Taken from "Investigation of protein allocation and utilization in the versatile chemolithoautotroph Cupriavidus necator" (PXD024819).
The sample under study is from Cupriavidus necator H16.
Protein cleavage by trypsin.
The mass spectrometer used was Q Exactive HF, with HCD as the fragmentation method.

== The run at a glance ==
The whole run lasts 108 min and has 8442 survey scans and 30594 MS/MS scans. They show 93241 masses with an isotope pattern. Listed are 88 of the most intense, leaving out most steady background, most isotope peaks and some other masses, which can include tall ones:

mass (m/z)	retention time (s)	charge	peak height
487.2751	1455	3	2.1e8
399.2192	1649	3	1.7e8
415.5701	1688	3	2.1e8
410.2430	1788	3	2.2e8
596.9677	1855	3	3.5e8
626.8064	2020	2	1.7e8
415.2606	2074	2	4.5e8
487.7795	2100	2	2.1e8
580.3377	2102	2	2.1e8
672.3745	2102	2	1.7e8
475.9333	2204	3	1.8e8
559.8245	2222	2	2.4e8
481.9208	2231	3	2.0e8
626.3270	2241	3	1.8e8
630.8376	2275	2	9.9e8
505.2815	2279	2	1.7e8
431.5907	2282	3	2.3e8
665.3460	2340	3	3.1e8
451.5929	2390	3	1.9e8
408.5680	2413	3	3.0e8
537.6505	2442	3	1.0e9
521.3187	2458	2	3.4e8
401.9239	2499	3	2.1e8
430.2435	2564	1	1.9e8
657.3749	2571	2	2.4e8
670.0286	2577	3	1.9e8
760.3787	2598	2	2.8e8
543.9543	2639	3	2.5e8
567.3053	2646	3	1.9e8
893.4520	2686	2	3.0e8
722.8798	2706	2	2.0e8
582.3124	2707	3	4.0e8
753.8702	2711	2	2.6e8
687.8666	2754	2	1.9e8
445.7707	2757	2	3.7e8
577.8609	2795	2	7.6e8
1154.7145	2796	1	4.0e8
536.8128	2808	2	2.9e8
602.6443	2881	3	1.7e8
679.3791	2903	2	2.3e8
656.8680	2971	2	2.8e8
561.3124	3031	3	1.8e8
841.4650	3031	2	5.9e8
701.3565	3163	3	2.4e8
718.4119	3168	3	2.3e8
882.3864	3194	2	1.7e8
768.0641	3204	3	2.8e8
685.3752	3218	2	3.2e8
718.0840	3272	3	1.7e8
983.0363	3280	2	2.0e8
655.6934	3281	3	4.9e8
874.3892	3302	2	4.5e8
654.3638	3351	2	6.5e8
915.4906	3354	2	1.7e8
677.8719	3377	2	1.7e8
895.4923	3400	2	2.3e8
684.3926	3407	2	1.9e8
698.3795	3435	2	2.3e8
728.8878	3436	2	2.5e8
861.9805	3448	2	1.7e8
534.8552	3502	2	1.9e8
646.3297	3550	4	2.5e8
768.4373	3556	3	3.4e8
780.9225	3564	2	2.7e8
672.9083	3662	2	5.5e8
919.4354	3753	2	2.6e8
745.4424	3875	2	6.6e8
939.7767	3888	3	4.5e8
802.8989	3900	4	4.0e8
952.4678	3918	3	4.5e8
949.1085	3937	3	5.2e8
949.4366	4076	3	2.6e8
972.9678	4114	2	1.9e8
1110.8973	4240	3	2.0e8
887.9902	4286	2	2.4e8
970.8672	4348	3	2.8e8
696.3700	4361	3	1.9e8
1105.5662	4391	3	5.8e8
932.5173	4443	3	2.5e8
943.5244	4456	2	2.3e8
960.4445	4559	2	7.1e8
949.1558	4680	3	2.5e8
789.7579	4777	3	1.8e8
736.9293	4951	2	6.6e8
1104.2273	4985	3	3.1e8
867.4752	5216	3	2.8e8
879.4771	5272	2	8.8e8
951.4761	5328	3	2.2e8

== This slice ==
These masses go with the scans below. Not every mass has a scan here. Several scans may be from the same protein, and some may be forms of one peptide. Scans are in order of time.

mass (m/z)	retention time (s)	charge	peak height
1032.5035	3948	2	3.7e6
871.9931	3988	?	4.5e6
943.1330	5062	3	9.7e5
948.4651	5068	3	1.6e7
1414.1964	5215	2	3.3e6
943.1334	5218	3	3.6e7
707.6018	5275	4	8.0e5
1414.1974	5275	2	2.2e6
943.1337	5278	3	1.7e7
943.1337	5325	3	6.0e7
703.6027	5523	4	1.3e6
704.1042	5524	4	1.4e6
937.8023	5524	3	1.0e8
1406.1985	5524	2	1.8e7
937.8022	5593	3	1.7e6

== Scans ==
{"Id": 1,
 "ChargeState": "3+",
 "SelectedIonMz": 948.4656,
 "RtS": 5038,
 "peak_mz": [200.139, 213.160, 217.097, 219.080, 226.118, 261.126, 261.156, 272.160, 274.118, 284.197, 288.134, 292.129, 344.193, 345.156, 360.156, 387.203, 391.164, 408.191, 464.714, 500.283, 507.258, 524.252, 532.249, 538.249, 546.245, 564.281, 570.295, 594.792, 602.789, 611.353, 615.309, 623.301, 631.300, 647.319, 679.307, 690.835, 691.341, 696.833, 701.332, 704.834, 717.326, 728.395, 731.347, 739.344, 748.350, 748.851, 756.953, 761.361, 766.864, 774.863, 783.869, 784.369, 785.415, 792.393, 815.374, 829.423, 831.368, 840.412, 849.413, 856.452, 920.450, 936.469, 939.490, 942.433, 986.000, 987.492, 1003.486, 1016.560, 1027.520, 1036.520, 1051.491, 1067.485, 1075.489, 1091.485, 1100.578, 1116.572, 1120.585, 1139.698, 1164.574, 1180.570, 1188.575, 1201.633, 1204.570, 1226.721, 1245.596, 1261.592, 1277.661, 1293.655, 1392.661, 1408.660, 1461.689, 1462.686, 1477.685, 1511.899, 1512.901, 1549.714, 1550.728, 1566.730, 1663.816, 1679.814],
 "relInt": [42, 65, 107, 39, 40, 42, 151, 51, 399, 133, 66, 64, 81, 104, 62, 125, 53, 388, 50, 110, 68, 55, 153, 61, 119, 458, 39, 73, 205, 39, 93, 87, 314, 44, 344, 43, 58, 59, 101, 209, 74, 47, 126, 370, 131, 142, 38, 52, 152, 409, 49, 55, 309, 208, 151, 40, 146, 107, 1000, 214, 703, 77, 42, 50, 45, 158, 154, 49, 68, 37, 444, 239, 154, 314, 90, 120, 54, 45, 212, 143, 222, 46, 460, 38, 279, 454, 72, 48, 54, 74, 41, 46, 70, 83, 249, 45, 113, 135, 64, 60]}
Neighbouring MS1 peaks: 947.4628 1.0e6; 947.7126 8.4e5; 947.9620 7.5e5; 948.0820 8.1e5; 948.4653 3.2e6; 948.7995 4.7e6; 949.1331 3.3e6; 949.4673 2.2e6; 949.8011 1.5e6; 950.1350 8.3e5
Labelled peaks:
- y2+, 261.156
- y3+, 408.191
- y4+, 507.258
- y5+, 564.281
- y6+, 679.307
- y7+, 792.393
- y8+, 849.413
- y9+, 920.450
- y10+, 1051.491
- y11+, 1164.574
- y12+, 1277.661
- b3+, 360.156
- b5+, 570.295
- b6+, 717.326
- b7+, 831.368
- b9+, 1091.485
- b10+, 1204.570
- b11+, 1261.592
- b12+, 1408.660
- b14+, 1566.730
- b15+, 1679.814
- y3-CH4SO+, 344.193
- y3-NH3+, 391.164
- y5-CH4SO+, 500.283
- y6-CH4SO+, 615.309
- y7-CH4SO+, 728.395
- y8-CH4SO+, 785.415
- y9-CH4SO+, 856.452
- y10-CH4SO+, 987.492
- y11-CH4SO+, 1100.578
- b13-H2O+, 1477.685
- b14-NH3+, 1549.714
- int LM(ox), 261.126
- int SAL, 272.160
- int GFS-H2O, 274.118
- int GFS, 292.129
Putative IDs:
1) FPDPLM(ox)NPYLGFSALLMAGLDGVM(ox)NK, probability 75%
2) PFDPLM(ox)NPYLGFSALLMAGLDGVM(ox)NK, probability 25%
Source protein: Glutamine synthetase (glnA1, Q0K990), if the peptide is right

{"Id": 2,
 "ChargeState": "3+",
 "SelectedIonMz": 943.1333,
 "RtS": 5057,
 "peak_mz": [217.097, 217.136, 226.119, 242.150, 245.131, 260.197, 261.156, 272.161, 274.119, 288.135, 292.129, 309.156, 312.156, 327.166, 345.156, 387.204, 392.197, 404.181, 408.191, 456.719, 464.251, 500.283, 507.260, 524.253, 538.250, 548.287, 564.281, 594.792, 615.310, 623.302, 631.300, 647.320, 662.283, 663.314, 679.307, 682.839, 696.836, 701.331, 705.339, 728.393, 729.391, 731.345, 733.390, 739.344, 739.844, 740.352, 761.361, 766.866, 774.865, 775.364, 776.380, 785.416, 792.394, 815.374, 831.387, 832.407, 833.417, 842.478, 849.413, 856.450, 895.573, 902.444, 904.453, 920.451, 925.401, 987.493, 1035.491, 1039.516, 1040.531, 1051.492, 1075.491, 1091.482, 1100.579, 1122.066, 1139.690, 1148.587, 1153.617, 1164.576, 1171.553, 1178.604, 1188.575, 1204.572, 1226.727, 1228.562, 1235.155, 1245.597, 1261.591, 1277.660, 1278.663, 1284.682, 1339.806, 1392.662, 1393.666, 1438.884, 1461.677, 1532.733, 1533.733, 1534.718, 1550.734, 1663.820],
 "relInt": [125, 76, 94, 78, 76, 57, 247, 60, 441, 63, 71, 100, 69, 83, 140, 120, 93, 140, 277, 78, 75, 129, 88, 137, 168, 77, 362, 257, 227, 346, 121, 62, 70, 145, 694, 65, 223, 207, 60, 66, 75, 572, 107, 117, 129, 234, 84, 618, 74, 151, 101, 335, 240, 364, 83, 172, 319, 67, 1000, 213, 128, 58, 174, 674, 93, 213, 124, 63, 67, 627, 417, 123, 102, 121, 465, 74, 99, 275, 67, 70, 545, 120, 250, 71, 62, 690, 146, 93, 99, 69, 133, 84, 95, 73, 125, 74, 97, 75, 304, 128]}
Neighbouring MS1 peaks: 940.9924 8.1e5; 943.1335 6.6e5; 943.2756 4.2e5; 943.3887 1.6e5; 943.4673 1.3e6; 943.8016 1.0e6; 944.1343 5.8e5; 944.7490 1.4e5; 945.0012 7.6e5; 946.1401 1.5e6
Labelled peaks:
- y2+, 261.156
- y3+, 408.191
- y4+, 507.260
- y5+, 564.281
- y6+, 679.307
- y7+, 792.394
- y8+, 849.413
- y9+, 920.451
- y10+, 1051.492
- y11+, 1164.576
- y12+, 1277.660
- b2+, 245.131
- b6+, 701.331
- b7+, 815.374
- b9+, 1075.491
- b10+, 1188.575
- b11+, 1245.597
- b12+, 1392.662
- b14+, 1550.734
- b15+, 1663.820
- y5-CH4SO+, 500.283
- y6-CH4SO+, 615.310
- y6-NH3+, 662.283
- y7-CH4SO+, 728.393
- y7-NH3+, 775.364
- y8-CH4SO+, 785.416
- y9-CH4SO+, 856.450
- y9-H2O+, 902.444
- y10-CH4SO+, 987.493
- y11-CH4SO+, 1100.579
- b10-NH3+, 1171.553
- b11-NH3+, 1228.562
- b13-H2O+, 1461.677
- b14-H2O+, 1532.733
- a2+, 217.136
- int AGL, 242.150
- int SAL, 272.161
- int GFS-H2O, 274.119
- int GFS, 292.129
- y12+ isotope, 1278.663
- b12+ isotope, 1393.666
- b14-H2O+ isotope, 1533.733
Putative IDs:
1) PFDPLMNPYLGFSALLMAGLDGVM(ox)NK, probability 40%
2) FPDPLMNPYLGFSALLMAGLDGVM(ox)NK, probability 30%

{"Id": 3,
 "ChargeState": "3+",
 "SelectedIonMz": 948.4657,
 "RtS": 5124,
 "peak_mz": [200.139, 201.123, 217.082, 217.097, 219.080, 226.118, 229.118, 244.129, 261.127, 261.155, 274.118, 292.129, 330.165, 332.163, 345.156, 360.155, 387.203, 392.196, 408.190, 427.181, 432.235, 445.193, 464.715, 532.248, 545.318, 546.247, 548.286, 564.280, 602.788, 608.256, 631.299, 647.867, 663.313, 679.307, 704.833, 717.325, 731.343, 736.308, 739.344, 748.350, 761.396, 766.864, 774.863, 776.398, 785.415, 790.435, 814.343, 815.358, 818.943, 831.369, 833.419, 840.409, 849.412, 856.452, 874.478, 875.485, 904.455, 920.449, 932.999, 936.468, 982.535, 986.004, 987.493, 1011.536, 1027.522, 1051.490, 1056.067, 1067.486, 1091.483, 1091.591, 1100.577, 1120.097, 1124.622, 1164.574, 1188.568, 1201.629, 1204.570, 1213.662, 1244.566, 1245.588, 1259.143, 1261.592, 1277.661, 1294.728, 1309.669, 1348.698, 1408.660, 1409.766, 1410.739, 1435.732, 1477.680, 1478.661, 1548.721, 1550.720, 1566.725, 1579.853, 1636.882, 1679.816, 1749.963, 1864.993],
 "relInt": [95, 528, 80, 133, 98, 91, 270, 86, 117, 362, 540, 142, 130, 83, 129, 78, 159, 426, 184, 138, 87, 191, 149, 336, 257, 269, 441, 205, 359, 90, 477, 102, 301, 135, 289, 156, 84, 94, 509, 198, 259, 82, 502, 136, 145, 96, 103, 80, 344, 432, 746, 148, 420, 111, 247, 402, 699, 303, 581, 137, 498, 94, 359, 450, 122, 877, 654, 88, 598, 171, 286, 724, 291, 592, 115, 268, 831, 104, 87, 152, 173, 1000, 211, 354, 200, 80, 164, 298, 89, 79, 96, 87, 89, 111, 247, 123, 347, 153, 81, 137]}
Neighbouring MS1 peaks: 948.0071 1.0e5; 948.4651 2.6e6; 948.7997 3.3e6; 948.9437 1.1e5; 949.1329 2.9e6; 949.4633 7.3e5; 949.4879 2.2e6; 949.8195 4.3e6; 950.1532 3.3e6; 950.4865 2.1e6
Labelled peaks:
- y2+, 261.155
- y3+, 392.196
- y5+, 548.286
- y6+, 663.313
- y6++, 332.163
- y7+, 776.398
- y8+, 833.419
- y9+, 904.455
- y10+, 1051.490
- y11+, 1164.574
- y12+, 1277.661
- y13+, 1348.698
- y14+, 1435.732
- b3+, 360.155
- b6+, 717.325
- b7+, 831.369
- b9+, 1091.483
- b10+, 1204.570
- b11+, 1261.592
- b12+, 1408.660
- b14+, 1566.725
- b15+, 1679.816
- y2-NH3+, 244.129
- y10-CH4SO+, 987.493
- y11-CH4SO+, 1100.577
- y12-CH4SO+, 1213.662
- b7-NH3+, 814.343
- b11-NH3+, 1244.566
- b13-H2O+, 1477.680
- b13-NH3+, 1478.661
- b14-H2O+, 1548.721
- int GFS-H2O, 274.118
- int GFS, 292.129
- int VMN, 345.156
Putative IDs:
1) PFDPLM(ox)NPYLGFSALLM(ox)AGLDGVMNK, probability 55%
2) FPDPLM(ox)NPYLGFSALLM(ox)AGLDGVMNK, probability 20%

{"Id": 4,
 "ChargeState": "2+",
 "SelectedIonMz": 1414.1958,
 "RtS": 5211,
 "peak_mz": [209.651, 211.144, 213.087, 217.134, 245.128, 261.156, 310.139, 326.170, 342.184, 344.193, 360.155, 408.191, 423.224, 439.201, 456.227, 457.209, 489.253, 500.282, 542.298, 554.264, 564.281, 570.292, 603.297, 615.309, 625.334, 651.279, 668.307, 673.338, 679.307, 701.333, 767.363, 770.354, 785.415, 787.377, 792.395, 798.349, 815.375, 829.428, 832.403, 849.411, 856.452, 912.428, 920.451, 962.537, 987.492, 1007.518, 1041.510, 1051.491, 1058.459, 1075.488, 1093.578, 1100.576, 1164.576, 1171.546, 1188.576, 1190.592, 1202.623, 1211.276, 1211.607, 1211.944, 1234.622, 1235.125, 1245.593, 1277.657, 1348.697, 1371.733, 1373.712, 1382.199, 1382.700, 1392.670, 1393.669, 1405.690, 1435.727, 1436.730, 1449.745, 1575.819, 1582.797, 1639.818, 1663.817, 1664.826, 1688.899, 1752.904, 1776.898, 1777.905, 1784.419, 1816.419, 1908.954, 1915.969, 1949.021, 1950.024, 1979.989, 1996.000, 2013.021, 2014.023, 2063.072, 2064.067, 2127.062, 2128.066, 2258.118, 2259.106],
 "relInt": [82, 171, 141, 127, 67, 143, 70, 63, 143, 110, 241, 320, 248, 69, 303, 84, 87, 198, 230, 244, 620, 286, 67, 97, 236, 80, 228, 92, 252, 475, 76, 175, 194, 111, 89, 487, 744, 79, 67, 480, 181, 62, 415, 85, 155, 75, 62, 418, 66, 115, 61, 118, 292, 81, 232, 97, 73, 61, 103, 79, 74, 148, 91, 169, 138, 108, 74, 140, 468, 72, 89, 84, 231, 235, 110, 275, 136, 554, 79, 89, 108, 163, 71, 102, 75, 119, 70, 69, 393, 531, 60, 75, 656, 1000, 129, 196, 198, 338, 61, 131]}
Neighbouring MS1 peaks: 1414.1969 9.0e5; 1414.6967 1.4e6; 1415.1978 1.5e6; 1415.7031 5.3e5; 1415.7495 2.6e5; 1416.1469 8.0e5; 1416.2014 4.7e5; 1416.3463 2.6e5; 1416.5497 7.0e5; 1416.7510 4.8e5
Labelled peaks:
- y2+, 261.156
- y3+, 408.191
- y5+, 564.281
- y6+, 679.307
- y7+, 792.395
- y8+, 849.411
- y9+, 920.451
- y10+, 1051.491
- y11+, 1164.576
- y12+, 1277.657
- y13+, 1348.697
- y14+, 1435.727
- y15+, 1582.797
- y16+, 1639.818
- y17+, 1752.904
- y18+, 1915.969
- y19+, 2013.021
- y20+, 2127.062
- y21+, 2258.118
- y23++, 1234.622
- b2+, 245.128
- b3+, 360.155
- b4+, 457.209
- b5+, 570.292
- b6+, 701.333
- b7+, 815.375
- b8+, 912.428
- b9+, 1075.488
- b10+, 1188.576
- b11+, 1245.593
- b12+, 1392.670
- b15+, 1663.817
- b16+, 1776.898
- y3-CH4SO+, 344.193
- y5-CH4SO+, 500.282
- y6-CH4SO+, 615.309
- y8-CH4SO+, 785.415
- y9-CH4SO+, 856.452
- y10-CH4SO+, 987.492
- y11-CH4SO+, 1100.576
- y14-CH4SO+, 1371.733
- y16-CH4SO+, 1575.819
- y17-CH4SO+, 1688.899
- y19-CH4SO+, 1949.021
- y19-NH3+, 1996.000
- y20-CH4SO+, 2063.072
- y23-CH4SO++, 1202.623
- b4-H2O+, 439.201
- b7-NH3+, 798.349
- b9-NH3+, 1058.459
- b10-NH3+, 1171.546
- a2+, 217.134
- a5+, 542.298
- a6+, 673.338
- a7+, 787.377
- prec-CH4SO++, 1382.199
- prec-NH3++, 1405.690
- int PL, 211.144
- int PD, 213.087
- int PDP, 310.139
- int DPL, 326.170
- int PLM, 342.184
- int PDPL, 423.224
- int PLMN, 456.227
- int PDPLM, 554.264
- int PDPLMN, 668.307
- y23++ isotope, 1235.125
- b12+ isotope, 1393.669
- y14+ isotope, 1436.730
- b15+ isotope, 1664.826
- b16+ isotope, 1777.905
- y19-CH4SO+ isotope, 1950.024
- y19+ isotope, 2014.023
- y20-CH4SO+ isotope, 2064.067
- y20+ isotope, 2128.066
- y21+ isotope, 2259.106
Putative IDs:
1) FPDPLMNPYLGFSALLMAGLDGVM(ox)NK, probability 99%
Source protein: Glutamine synthetase (glnA1, Q0K990)

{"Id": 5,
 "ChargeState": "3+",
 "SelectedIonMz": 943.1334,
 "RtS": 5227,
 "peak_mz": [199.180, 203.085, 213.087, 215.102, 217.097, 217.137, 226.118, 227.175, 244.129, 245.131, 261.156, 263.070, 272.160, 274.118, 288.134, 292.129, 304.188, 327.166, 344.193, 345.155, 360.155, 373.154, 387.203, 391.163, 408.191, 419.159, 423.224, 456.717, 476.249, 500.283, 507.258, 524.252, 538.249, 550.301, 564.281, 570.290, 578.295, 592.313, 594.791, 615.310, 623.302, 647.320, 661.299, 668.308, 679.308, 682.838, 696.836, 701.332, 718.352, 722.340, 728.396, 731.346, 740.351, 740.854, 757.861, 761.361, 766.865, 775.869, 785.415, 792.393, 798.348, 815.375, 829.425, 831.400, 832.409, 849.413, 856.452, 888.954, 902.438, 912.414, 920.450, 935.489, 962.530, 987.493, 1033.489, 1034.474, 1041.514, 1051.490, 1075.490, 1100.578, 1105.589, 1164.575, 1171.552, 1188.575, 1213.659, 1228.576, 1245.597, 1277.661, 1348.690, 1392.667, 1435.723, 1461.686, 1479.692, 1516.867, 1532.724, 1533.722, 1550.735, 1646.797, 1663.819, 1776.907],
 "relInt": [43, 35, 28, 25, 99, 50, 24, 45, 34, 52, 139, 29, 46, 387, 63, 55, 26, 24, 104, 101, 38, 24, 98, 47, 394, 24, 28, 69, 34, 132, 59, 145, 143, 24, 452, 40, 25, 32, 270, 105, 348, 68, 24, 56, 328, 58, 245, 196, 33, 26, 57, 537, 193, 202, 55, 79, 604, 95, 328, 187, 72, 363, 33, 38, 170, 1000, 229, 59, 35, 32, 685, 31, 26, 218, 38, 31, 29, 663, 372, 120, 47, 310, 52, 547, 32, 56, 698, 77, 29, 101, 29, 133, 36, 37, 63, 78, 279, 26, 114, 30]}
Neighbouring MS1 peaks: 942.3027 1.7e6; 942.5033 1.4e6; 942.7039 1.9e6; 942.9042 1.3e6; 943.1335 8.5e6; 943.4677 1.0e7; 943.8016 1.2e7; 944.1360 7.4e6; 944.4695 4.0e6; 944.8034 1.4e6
Labelled peaks:
- y2+, 261.156
- y3+, 408.191
- y4+, 507.258
- y5+, 564.281
- y6+, 679.308
- y7+, 792.393
- y8+, 849.413
- y9+, 920.450
- y10+, 1051.490
- y11+, 1164.575
- y12+, 1277.661
- y13+, 1348.690
- y14+, 1435.723
- b2+, 245.131
- b3+, 360.155
- b5+, 570.290
- b6+, 701.332
- b7+, 815.375
- b9+, 1075.490
- b10+, 1188.575
- b11+, 1245.597
- b12+, 1392.667
- b13+, 1479.692
- b14+, 1550.735
- b15+, 1663.819
- b16+, 1776.907
- y2-NH3+, 244.129
- y3-CH4SO+, 344.193
- y3-NH3+, 391.163
- y5-CH4SO+, 500.283
- y6-CH4SO+, 615.310
- y6-H2O+, 661.299
- y7-CH4SO+, 728.396
- y8-CH4SO+, 785.415
- y8-H2O+, 831.400
- y9-CH4SO+, 856.452
- y9-H2O+, 902.438
- y10-CH4SO+, 987.493
- y10-H2O+, 1033.489
- y11-CH4SO+, 1100.578
- y12-CH4SO+, 1213.659
- b7-NH3+, 798.348
- b10-NH3+, 1171.552
- b11-NH3+, 1228.576
- b13-H2O+, 1461.686
- b14-H2O+, 1532.724
- b15-NH3+, 1646.797
- int LL-CO, 199.180
- int MA, 203.085
- int DP, 213.087
- int LL, 227.175
- int SAL, 272.160
- int GFS-H2O, 274.118
- int GFS, 292.129
- int DGVM(ox), 419.159
- int PYLGF, 578.295
- b14-H2O+ isotope, 1533.722
Putative IDs:
1) PFDPLMNPYLGFSALLMAGLDGVM(ox)NK, probability 75%

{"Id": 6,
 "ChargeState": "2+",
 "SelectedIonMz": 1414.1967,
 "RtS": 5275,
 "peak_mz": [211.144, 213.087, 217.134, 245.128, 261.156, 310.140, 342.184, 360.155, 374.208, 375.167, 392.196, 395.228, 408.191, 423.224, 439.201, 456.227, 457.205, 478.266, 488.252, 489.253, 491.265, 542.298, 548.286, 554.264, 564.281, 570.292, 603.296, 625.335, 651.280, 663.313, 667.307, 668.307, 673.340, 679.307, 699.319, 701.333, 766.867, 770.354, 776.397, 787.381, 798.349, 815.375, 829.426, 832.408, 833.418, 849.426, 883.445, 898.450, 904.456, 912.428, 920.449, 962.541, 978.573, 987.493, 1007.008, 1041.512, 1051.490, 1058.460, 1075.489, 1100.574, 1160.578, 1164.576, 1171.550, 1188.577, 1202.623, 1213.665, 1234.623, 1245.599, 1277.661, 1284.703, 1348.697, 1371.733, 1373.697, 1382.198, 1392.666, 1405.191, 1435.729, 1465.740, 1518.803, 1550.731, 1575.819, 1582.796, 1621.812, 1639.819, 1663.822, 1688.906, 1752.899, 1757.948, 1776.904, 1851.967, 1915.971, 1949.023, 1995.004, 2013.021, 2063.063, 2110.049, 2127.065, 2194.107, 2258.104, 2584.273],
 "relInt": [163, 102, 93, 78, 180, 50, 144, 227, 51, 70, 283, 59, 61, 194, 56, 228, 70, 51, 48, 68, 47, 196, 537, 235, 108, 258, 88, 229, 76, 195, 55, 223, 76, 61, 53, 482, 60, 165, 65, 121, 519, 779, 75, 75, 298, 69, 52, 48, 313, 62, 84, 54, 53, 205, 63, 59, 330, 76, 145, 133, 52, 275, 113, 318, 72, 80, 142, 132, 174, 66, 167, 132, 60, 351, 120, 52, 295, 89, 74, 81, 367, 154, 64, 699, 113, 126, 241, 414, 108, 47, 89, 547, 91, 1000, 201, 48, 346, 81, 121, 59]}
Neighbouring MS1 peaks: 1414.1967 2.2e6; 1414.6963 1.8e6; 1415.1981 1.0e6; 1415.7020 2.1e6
The same precursor as scan 4. A modification may sit on another residue here, which would move the fragments between the two sites. Recurring here: scan 4's y15+, y16+, y17+, y18+, y19+, y20+, y21+ and y23++.
Labelled peaks:
- y2+, 261.156
- y3+, 392.196
- y4+, 491.265
- y5+, 548.286
- y6+, 663.313
- y7+, 776.397
- y8+, 833.418
- y9+, 904.456
- y10+, 1051.490
- y11+, 1164.576
- y12+, 1277.661
- y13+, 1348.697
- y14+, 1435.729
- y15+, 1582.796
- y16+, 1639.819
- y17+, 1752.899
- y18+, 1915.971
- y19+, 2013.021
- y19++, 1007.008
- y20+, 2127.065
- y21+, 2258.104
- y23++, 1234.623
- b2+, 245.128
- b3+, 360.155
- b4+, 457.205
- b5+, 570.292
- b6+, 701.333
- b7+, 815.375
- b8+, 912.428
- b9+, 1075.489
- b10+, 1188.577
- b11+, 1245.599
- b12+, 1392.666
- b14+, 1550.731
- b15+, 1663.822
- b16+, 1776.904
- y3-NH3+, 375.167
- y10-CH4SO+, 987.493
- y11-CH4SO+, 1100.574
- y12-CH4SO+, 1213.665
- y13-CH4SO+, 1284.703
- y14-CH4SO+, 1371.733
- y15-CH4SO+, 1518.803
- y16-CH4SO+, 1575.819
- y16-H2O+, 1621.812
- y17-CH4SO+, 1688.906
- y18-CH4SO+, 1851.967
- y19-CH4SO+, 1949.023
- y20-CH4SO+, 2063.063
- y20-NH3+, 2110.049
- y21-CH4SO+, 2194.107
- y23-CH4SO++, 1202.623
- b4-H2O+, 439.201
- b7-NH3+, 798.349
- b9-NH3+, 1058.460
- b10-NH3+, 1171.550
- a2+, 217.134
- a5+, 542.298
- a6+, 673.340
- a7+, 787.381
- a10+, 1160.578
- prec-CH4SO++, 1382.198
- prec-H2O++, 1405.191
- int PL, 211.144
- int PD, 213.087
- int PDP, 310.140
- int PLM, 342.184
- int PYL, 374.208
- int PDPL, 423.224
- int PLMN, 456.227
- int NPYL, 488.252
- int PDPLM, 554.264
- int PDPLMN, 668.307
Putative IDs:
1) FPDPLMNPYLGFSALLM(ox)AGLDGVMNK, probability 98%
Source protein: Glutamine synthetase (glnA1, Q0K990)

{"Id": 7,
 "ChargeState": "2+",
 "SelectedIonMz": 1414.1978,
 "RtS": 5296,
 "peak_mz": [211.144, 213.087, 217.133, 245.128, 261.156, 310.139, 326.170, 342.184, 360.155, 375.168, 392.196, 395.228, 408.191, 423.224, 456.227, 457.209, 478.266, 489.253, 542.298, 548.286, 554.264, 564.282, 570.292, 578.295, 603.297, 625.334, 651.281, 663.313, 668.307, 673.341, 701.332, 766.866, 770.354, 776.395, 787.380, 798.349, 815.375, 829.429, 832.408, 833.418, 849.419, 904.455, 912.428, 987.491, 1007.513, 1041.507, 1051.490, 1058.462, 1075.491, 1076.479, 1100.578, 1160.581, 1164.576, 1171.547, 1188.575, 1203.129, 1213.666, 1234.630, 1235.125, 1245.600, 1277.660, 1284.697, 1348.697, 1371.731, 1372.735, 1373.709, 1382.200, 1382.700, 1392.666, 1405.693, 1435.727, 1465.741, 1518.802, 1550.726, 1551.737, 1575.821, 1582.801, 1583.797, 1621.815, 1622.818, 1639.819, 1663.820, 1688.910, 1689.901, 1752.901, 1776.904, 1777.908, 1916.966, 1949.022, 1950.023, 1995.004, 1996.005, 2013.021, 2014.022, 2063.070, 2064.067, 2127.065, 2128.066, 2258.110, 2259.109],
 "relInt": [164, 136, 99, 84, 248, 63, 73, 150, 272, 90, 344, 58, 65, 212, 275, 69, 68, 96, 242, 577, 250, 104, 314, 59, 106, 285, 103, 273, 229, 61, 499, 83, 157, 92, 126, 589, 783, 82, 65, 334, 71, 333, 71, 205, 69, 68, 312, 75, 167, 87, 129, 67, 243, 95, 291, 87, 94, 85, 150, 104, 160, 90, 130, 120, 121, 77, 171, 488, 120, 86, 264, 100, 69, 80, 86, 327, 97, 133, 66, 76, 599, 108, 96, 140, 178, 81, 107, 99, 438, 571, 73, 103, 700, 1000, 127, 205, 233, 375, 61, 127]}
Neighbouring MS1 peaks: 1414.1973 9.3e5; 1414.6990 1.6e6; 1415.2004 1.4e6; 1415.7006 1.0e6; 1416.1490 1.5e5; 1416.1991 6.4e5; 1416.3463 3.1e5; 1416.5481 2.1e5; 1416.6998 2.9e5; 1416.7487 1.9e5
Same precursor as scan 6 and at about the same time. The peaks in common include that scan's y14+, y15+, y16+, y17+, y19+, y20+, y21+ and y23++.
Labelled peaks:
- y2+, 261.156
- y3+, 392.196
- y5+, 548.286
- y6+, 663.313
- y7+, 776.395
- y8+, 833.418
- y9+, 904.455
- y10+, 1051.490
- y11+, 1164.576
- y12+, 1277.660
- y13+, 1348.697
- y14+, 1435.727
- y15+, 1582.801
- y16+, 1639.819
- y17+, 1752.901
- y19+, 2013.021
- y20+, 2127.065
- y21+, 2258.110
- y23++, 1234.630
- b2+, 245.128
- b3+, 360.155
- b4+, 457.209
- b5+, 570.292
- b6+, 701.332
- b7+, 815.375
- b8+, 912.428
- b9+, 1075.491
- b10+, 1188.575
- b11+, 1245.600
- b12+, 1392.666
- b14+, 1550.726
- b15+, 1663.820
- b16+, 1776.904
- y3-NH3+, 375.168
- y10-CH4SO+, 987.491
- y11-CH4SO+, 1100.578
- y12-CH4SO+, 1213.666
- y13-CH4SO+, 1284.697
- y14-CH4SO+, 1371.731
- y15-CH4SO+, 1518.802
- y16-CH4SO+, 1575.821
- y16-H2O+, 1621.815
- y17-CH4SO+, 1688.910
- y19-CH4SO+, 1949.022
- y19-NH3+, 1996.005
- y20-CH4SO+, 2063.070
- b7-NH3+, 798.349
- b9-NH3+, 1058.462
- b10-NH3+, 1171.547
- a2+, 217.133
- a5+, 542.298
- a6+, 673.341
- a7+, 787.380
- a10+, 1160.581
- prec-CH4SO++, 1382.200
- prec-NH3++, 1405.693
- int PL, 211.144
- int PD, 213.087
- int PDP, 310.139
- int DPL, 326.170
- int PLM, 342.184
- int PDPL, 423.224
- int PLMN, 456.227
- int PDPLM, 554.264
- int PYLGF, 578.295
- int PDPLMN, 668.307
- y23++ isotope, 1235.125
- y14-CH4SO+ isotope, 1372.735
- prec-CH4SO++ isotope, 1382.700
- b14+ isotope, 1551.737
- y15+ isotope, 1583.797
- y16-H2O+ isotope, 1622.818
- y17-CH4SO+ isotope, 1689.901
- b16+ isotope, 1777.908
- y19-CH4SO+ isotope, 1950.023
- y19+ isotope, 2014.022
- y20-CH4SO+ isotope, 2064.067
- y20+ isotope, 2128.066
- y21+ isotope, 2259.109
Putative IDs:
1) FPDPLMNPYLGFSALLM(ox)AGLDGVMNK, probability 95%
Source protein: Glutamine synthetase (glnA1, Q0K990)

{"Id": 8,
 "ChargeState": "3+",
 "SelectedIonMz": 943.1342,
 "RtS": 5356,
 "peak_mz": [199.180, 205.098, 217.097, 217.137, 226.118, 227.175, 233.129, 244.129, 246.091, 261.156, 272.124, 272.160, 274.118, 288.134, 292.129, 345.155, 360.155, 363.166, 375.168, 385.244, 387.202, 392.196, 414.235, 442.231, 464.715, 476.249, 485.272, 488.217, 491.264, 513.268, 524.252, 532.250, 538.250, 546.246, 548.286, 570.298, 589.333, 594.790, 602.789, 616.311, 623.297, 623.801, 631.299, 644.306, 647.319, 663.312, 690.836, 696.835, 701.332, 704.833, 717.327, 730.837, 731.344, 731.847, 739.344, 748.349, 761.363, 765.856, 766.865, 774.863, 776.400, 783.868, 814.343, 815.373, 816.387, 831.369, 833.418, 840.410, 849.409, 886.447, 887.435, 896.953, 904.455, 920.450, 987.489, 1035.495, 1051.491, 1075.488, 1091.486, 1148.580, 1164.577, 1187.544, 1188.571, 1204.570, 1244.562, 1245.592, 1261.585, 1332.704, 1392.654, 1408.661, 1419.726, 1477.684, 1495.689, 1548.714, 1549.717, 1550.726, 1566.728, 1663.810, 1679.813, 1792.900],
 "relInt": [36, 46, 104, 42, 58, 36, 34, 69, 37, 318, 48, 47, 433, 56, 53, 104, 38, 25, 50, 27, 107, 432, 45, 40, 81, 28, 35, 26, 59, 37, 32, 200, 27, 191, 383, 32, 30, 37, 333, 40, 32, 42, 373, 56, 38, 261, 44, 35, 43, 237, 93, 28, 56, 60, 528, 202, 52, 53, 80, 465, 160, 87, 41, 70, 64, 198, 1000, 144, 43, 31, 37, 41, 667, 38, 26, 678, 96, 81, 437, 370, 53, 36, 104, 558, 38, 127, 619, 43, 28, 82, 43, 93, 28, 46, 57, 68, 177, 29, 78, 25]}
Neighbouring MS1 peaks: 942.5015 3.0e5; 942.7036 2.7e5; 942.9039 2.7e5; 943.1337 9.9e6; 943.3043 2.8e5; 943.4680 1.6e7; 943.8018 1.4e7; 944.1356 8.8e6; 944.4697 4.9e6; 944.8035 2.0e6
Labelled peaks:
- y2+, 261.156
- y3+, 392.196
- y4+, 491.264
- y5+, 548.286
- y6+, 663.312
- y7+, 776.400
- y8+, 833.418
- y9+, 904.455
- y10+, 1035.495
- y11+, 1148.580
- y13+, 1332.704
- y14+, 1419.726
- b3+, 360.155
- b6+, 717.327
- b7+, 831.369
- b9+, 1091.486
- b10+, 1204.570
- b11+, 1261.585
- b12+, 1408.661
- b13+, 1495.689
- b14+, 1566.728
- b15+, 1679.813
- b16+, 1792.900
- y2-NH3+, 244.129
- y3-NH3+, 375.168
- y8-NH3+, 816.387
- y9-H2O+, 886.447
- y9-NH3+, 887.435
- b7-NH3+, 814.343
- b10-NH3+, 1187.544
- b11-NH3+, 1244.562
- b13-H2O+, 1477.684
- b14-H2O+, 1548.714
- a2+, 217.137
- int LL-CO, 199.180
- int GF, 205.098
- int LL, 227.175
- int MN, 246.091
- int DGV, 272.124
- int SAL, 272.160
- int GFS-H2O, 274.118
- int GFS, 292.129
- int GFSA, 363.166
- int SALL, 385.244
- b14-H2O+ isotope, 1549.717
- b14-H2O+ 2nd isotope, 1550.726
Putative IDs:
1) PFDPLM(ox)NPYLGFSALLMAGLDGVMNK, probability 65%
2) FPDPLM(ox)NPYLGFSALLMAGLDGVMNK, probability 10%

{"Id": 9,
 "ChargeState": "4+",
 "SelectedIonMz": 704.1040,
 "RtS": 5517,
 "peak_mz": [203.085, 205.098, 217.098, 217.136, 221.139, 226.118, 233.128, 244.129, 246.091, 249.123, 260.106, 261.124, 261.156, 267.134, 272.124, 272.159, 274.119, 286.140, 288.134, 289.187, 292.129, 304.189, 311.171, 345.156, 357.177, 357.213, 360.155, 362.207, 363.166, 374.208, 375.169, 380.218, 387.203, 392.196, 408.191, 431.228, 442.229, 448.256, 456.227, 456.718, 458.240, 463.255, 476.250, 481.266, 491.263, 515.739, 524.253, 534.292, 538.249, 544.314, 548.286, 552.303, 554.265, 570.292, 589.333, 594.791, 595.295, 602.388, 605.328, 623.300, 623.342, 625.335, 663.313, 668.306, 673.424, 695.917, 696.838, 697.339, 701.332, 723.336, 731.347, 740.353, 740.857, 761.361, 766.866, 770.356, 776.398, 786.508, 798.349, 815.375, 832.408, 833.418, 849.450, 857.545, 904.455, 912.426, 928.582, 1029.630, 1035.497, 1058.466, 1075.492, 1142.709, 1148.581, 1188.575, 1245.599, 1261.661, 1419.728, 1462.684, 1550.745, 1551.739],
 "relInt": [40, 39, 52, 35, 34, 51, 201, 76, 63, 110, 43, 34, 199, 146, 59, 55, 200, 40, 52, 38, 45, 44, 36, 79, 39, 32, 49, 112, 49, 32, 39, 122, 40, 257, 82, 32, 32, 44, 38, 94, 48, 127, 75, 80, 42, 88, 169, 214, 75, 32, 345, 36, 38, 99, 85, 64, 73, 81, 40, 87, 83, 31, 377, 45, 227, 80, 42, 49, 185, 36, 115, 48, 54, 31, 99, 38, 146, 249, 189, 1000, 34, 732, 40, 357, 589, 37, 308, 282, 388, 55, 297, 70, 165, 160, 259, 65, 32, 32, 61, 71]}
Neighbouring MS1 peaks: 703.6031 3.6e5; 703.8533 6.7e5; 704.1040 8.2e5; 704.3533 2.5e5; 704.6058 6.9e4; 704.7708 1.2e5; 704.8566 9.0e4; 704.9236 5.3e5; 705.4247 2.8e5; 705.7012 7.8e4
Labelled peaks:
- y2+, 261.156
- y3+, 392.196
- y4+, 491.263
- y5+, 548.286
- y6+, 663.313
- y7+, 776.398
- y8+, 833.418
- y9+, 904.455
- y10+, 1035.497
- y11+, 1148.581
- y12+, 1261.661
- y14+, 1419.728
- b3+, 360.155
- b5+, 570.292
- b6+, 701.332
- b7+, 815.375
- b8+, 912.426
- b9+, 1075.492
- b10+, 1188.575
- b11+, 1245.599
- b14+, 1550.745
- y2-NH3+, 244.129
- y3-NH3+, 375.169
- b7-NH3+, 798.349
- b9-NH3+, 1058.466
- a2+, 217.136
- int MA, 203.085
- int GF, 205.098
- int PY-CO, 233.128
- int MN, 246.091
- int MAG, 260.106
- int PY, 261.124
- int DGV, 272.124
- int SAL, 272.159
- int GFS-H2O, 274.119
- int GLD, 286.140
- int GFS, 292.129
- int AGLD, 357.177
- int GFSA, 363.166
- int PYL, 374.208
- int PYLG, 431.228
- int PLMN, 456.227
- int PDPLM, 554.265
- int PDPLMN, 668.306
- b14+ isotope, 1551.739
Putative IDs:
1) FPDPLMNPYLGFSALLMAGLDGVMNK via the M+2 peak, probability 85%
2) PFDPLMNPYLGFSALLMAGLDGVMNK via the M+2 peak, probability 10%
Source protein: Glutamine synthetase (glnA1, Q0K990)

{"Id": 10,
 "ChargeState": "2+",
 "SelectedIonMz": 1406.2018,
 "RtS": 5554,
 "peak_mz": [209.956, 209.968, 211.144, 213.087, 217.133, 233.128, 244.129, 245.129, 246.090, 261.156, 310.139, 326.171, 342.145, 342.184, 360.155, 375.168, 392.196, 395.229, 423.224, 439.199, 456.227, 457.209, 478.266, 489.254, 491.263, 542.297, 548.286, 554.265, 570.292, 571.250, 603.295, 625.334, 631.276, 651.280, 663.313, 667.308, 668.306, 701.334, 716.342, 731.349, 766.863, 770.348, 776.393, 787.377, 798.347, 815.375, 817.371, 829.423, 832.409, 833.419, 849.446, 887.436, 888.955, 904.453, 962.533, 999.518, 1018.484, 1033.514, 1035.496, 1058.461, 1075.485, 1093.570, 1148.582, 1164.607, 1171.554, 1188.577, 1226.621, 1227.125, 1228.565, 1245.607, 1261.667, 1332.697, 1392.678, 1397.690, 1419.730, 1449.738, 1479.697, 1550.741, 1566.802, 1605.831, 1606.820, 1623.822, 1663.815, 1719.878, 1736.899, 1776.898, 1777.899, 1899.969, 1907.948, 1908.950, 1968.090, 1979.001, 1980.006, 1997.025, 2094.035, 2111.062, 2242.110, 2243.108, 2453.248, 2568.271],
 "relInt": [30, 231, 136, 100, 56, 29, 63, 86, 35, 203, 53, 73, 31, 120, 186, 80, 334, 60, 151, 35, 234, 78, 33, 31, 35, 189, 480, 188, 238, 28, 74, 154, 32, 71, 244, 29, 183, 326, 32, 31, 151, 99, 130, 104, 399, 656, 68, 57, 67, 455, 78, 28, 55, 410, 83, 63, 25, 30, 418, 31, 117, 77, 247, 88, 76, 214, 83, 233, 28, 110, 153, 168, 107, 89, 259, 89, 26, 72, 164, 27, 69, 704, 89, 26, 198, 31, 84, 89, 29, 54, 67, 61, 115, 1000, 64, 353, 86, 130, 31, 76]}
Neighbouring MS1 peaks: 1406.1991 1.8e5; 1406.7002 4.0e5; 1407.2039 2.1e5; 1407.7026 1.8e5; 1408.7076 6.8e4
Against scan 4, this peptide measures about 15.99 Da lighter. The peaks in common include that scan's b7+, b9+, b10+, b11+, b12+, b15+, b16+ and y2+. Shifted by that mass: scan 4's y3+ to 392.196, y5+ to 548.286, y6+ to 663.313, y7+ to 776.393, y8+ to 833.419.
Labelled peaks:
- y2+, 261.156
- y3+, 392.196
- y4+, 491.263
- y5+, 548.286
- y6+, 663.313
- y7+, 776.393
- y8+, 833.419
- y9+, 904.453
- y10+, 1035.496
- y11+, 1148.582
- y12+, 1261.667
- y13+, 1332.697
- y14+, 1419.730
- y15+, 1566.802
- y16+, 1623.822
- y17+, 1736.899
- y18+, 1899.969
- y19+, 1997.025
- y20+, 2111.062
- y21+, 2242.110
- y23++, 1226.621
- b2+, 245.129
- b3+, 360.155
- b4+, 457.209
- b5+, 570.292
- b6+, 701.334
- b7+, 815.375
- b9+, 1075.485
- b10+, 1188.577
- b11+, 1245.607
- b12+, 1392.678
- b13+, 1479.697
- b14+, 1550.741
- b15+, 1663.815
- b16+, 1776.898
- b17+, 1907.948
- b18+, 1979.001
- y2-NH3+, 244.129
- y3-NH3+, 375.168
- y9-NH3+, 887.436
- y17-NH3+, 1719.878
- y19-NH3+, 1980.006
- y20-NH3+, 2094.035
- b3-H2O+, 342.145
- b4-H2O+, 439.199
- b7-NH3+, 798.347
- b9-NH3+, 1058.461
- b10-NH3+, 1171.554
- b11-NH3+, 1228.565
- a2+, 217.133
- a5+, 542.297
- a7+, 787.377
- prec-NH3++, 1397.690
- int PL, 211.144
- int PD, 213.087
- int MN, 246.090
- int PDP, 310.139
- int DPL, 326.171
- int PLM, 342.184
- int PDPL, 423.224
- int PLMN, 456.227
- int PDPLM, 554.265
- int PDPLMN, 668.306
- int PLMNPY, 716.342
- y23++ isotope, 1227.125
- b17+ isotope, 1908.950
- y21+ isotope, 2243.108
Putative IDs:
1) FPDPLMNPYLGFSALLMAGLDGVMNK, probability 99%
Source protein: Glutamine synthetase (glnA1, Q0K990)

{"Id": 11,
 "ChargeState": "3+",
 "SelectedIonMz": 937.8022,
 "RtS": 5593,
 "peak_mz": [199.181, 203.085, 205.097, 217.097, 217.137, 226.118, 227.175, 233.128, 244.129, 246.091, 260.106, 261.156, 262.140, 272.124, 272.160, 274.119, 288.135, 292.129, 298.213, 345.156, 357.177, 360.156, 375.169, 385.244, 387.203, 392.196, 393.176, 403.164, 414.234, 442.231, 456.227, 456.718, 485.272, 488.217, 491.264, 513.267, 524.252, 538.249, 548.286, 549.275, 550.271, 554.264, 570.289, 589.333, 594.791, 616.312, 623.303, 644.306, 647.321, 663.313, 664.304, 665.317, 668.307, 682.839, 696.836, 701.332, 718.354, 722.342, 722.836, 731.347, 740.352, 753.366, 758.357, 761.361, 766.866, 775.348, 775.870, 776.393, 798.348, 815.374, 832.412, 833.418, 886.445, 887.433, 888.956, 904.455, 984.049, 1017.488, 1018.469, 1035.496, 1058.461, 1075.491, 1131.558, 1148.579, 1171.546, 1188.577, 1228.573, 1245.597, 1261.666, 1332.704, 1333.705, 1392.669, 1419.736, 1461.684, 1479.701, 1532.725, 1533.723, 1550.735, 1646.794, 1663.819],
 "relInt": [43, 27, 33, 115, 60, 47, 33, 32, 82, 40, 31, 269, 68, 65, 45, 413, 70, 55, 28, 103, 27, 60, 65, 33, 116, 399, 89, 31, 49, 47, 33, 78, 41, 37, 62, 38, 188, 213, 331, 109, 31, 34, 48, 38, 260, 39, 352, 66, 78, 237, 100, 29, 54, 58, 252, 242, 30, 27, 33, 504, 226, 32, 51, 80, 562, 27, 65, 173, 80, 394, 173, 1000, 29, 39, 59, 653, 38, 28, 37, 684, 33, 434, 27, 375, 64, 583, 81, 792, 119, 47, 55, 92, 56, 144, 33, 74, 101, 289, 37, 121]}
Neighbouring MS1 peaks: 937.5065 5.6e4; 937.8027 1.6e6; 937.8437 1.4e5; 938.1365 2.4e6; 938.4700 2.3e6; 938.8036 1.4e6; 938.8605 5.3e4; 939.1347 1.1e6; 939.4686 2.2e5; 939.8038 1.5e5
Labelled peaks:
- y2+, 261.156
- y3+, 392.196
- y4+, 491.264
- y5+, 548.286
- y6+, 663.313
- y7+, 776.393
- y8+, 833.418
- y9+, 904.455
- y10+, 1035.496
- y11+, 1148.579
- y12+, 1261.666
- y13+, 1332.704
- y14+, 1419.736
- b3+, 360.156
- b5+, 570.289
- b6+, 701.332
- b7+, 815.374
- b9+, 1075.491
- b10+, 1188.577
- b11+, 1245.597
- b12+, 1392.669
- b13+, 1479.701
- b14+, 1550.735
- b15+, 1663.819
- y2-NH3+, 244.129
- y3-NH3+, 375.169
- y9-H2O+, 886.445
- y9-NH3+, 887.433
- y10-H2O+, 1017.488
- y10-NH3+, 1018.469
- y11-NH3+, 1131.558
- b7-NH3+, 798.348
- b9-NH3+, 1058.461
- b10-NH3+, 1171.546
- b11-NH3+, 1228.573
- b13-H2O+, 1461.684
- b14-H2O+, 1532.725
- b15-NH3+, 1646.794
- int LL-CO, 199.181
- int MA, 203.085
- int GF, 205.097
- int LL, 227.175
- int MN, 246.091
- int MAG, 260.106
- int DGV, 272.124
- int SAL, 272.160
- int GFS-H2O, 274.119
- int GFS, 292.129
- int ALL, 298.213
- int VMN, 345.156
- int AGLD, 357.177
- int SALL, 385.244
- int DGVM, 403.164
- int PLMN, 456.227
- y13+ isotope, 1333.705
- b14-H2O+ isotope, 1533.723
Putative IDs:
1) PFDPLMNPYLGFSALLMAGLDGVMNK, probability 70%

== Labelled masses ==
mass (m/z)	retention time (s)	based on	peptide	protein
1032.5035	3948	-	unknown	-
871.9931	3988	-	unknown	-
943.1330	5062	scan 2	PFDPLMNPYLGFSALLMAGLDGVM(ox)NK (only a guess)	-
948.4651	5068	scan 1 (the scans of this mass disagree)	FPDPLM(ox)NPYLGFSALLMAGLDGVM(ox)NK (uncertain)	glnA1, if the peptide is right
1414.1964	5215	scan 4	FPDPLMNPYLGFSALLMAGLDGVM(ox)NK	glnA1
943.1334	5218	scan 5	PFDPLMNPYLGFSALLMAGLDGVM(ox)NK (uncertain)	-
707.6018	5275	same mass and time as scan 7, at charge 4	FPDPLMNPYLGFSALLM(ox)AGLDGVMNK	glnA1
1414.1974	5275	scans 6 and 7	FPDPLMNPYLGFSALLM(ox)AGLDGVMNK	glnA1
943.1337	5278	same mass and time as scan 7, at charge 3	FPDPLMNPYLGFSALLM(ox)AGLDGVMNK	glnA1
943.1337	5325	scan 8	PFDPLM(ox)NPYLGFSALLMAGLDGVMNK (uncertain)	-
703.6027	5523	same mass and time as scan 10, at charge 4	FPDPLMNPYLGFSALLMAGLDGVMNK	glnA1
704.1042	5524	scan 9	FPDPLMNPYLGFSALLMAGLDGVMNK via the M+2 peak	glnA1
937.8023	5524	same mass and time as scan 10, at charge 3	FPDPLMNPYLGFSALLMAGLDGVMNK	glnA1
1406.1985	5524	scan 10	FPDPLMNPYLGFSALLMAGLDGVMNK	glnA1
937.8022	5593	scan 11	PFDPLMNPYLGFSALLMAGLDGVMNK (uncertain)	-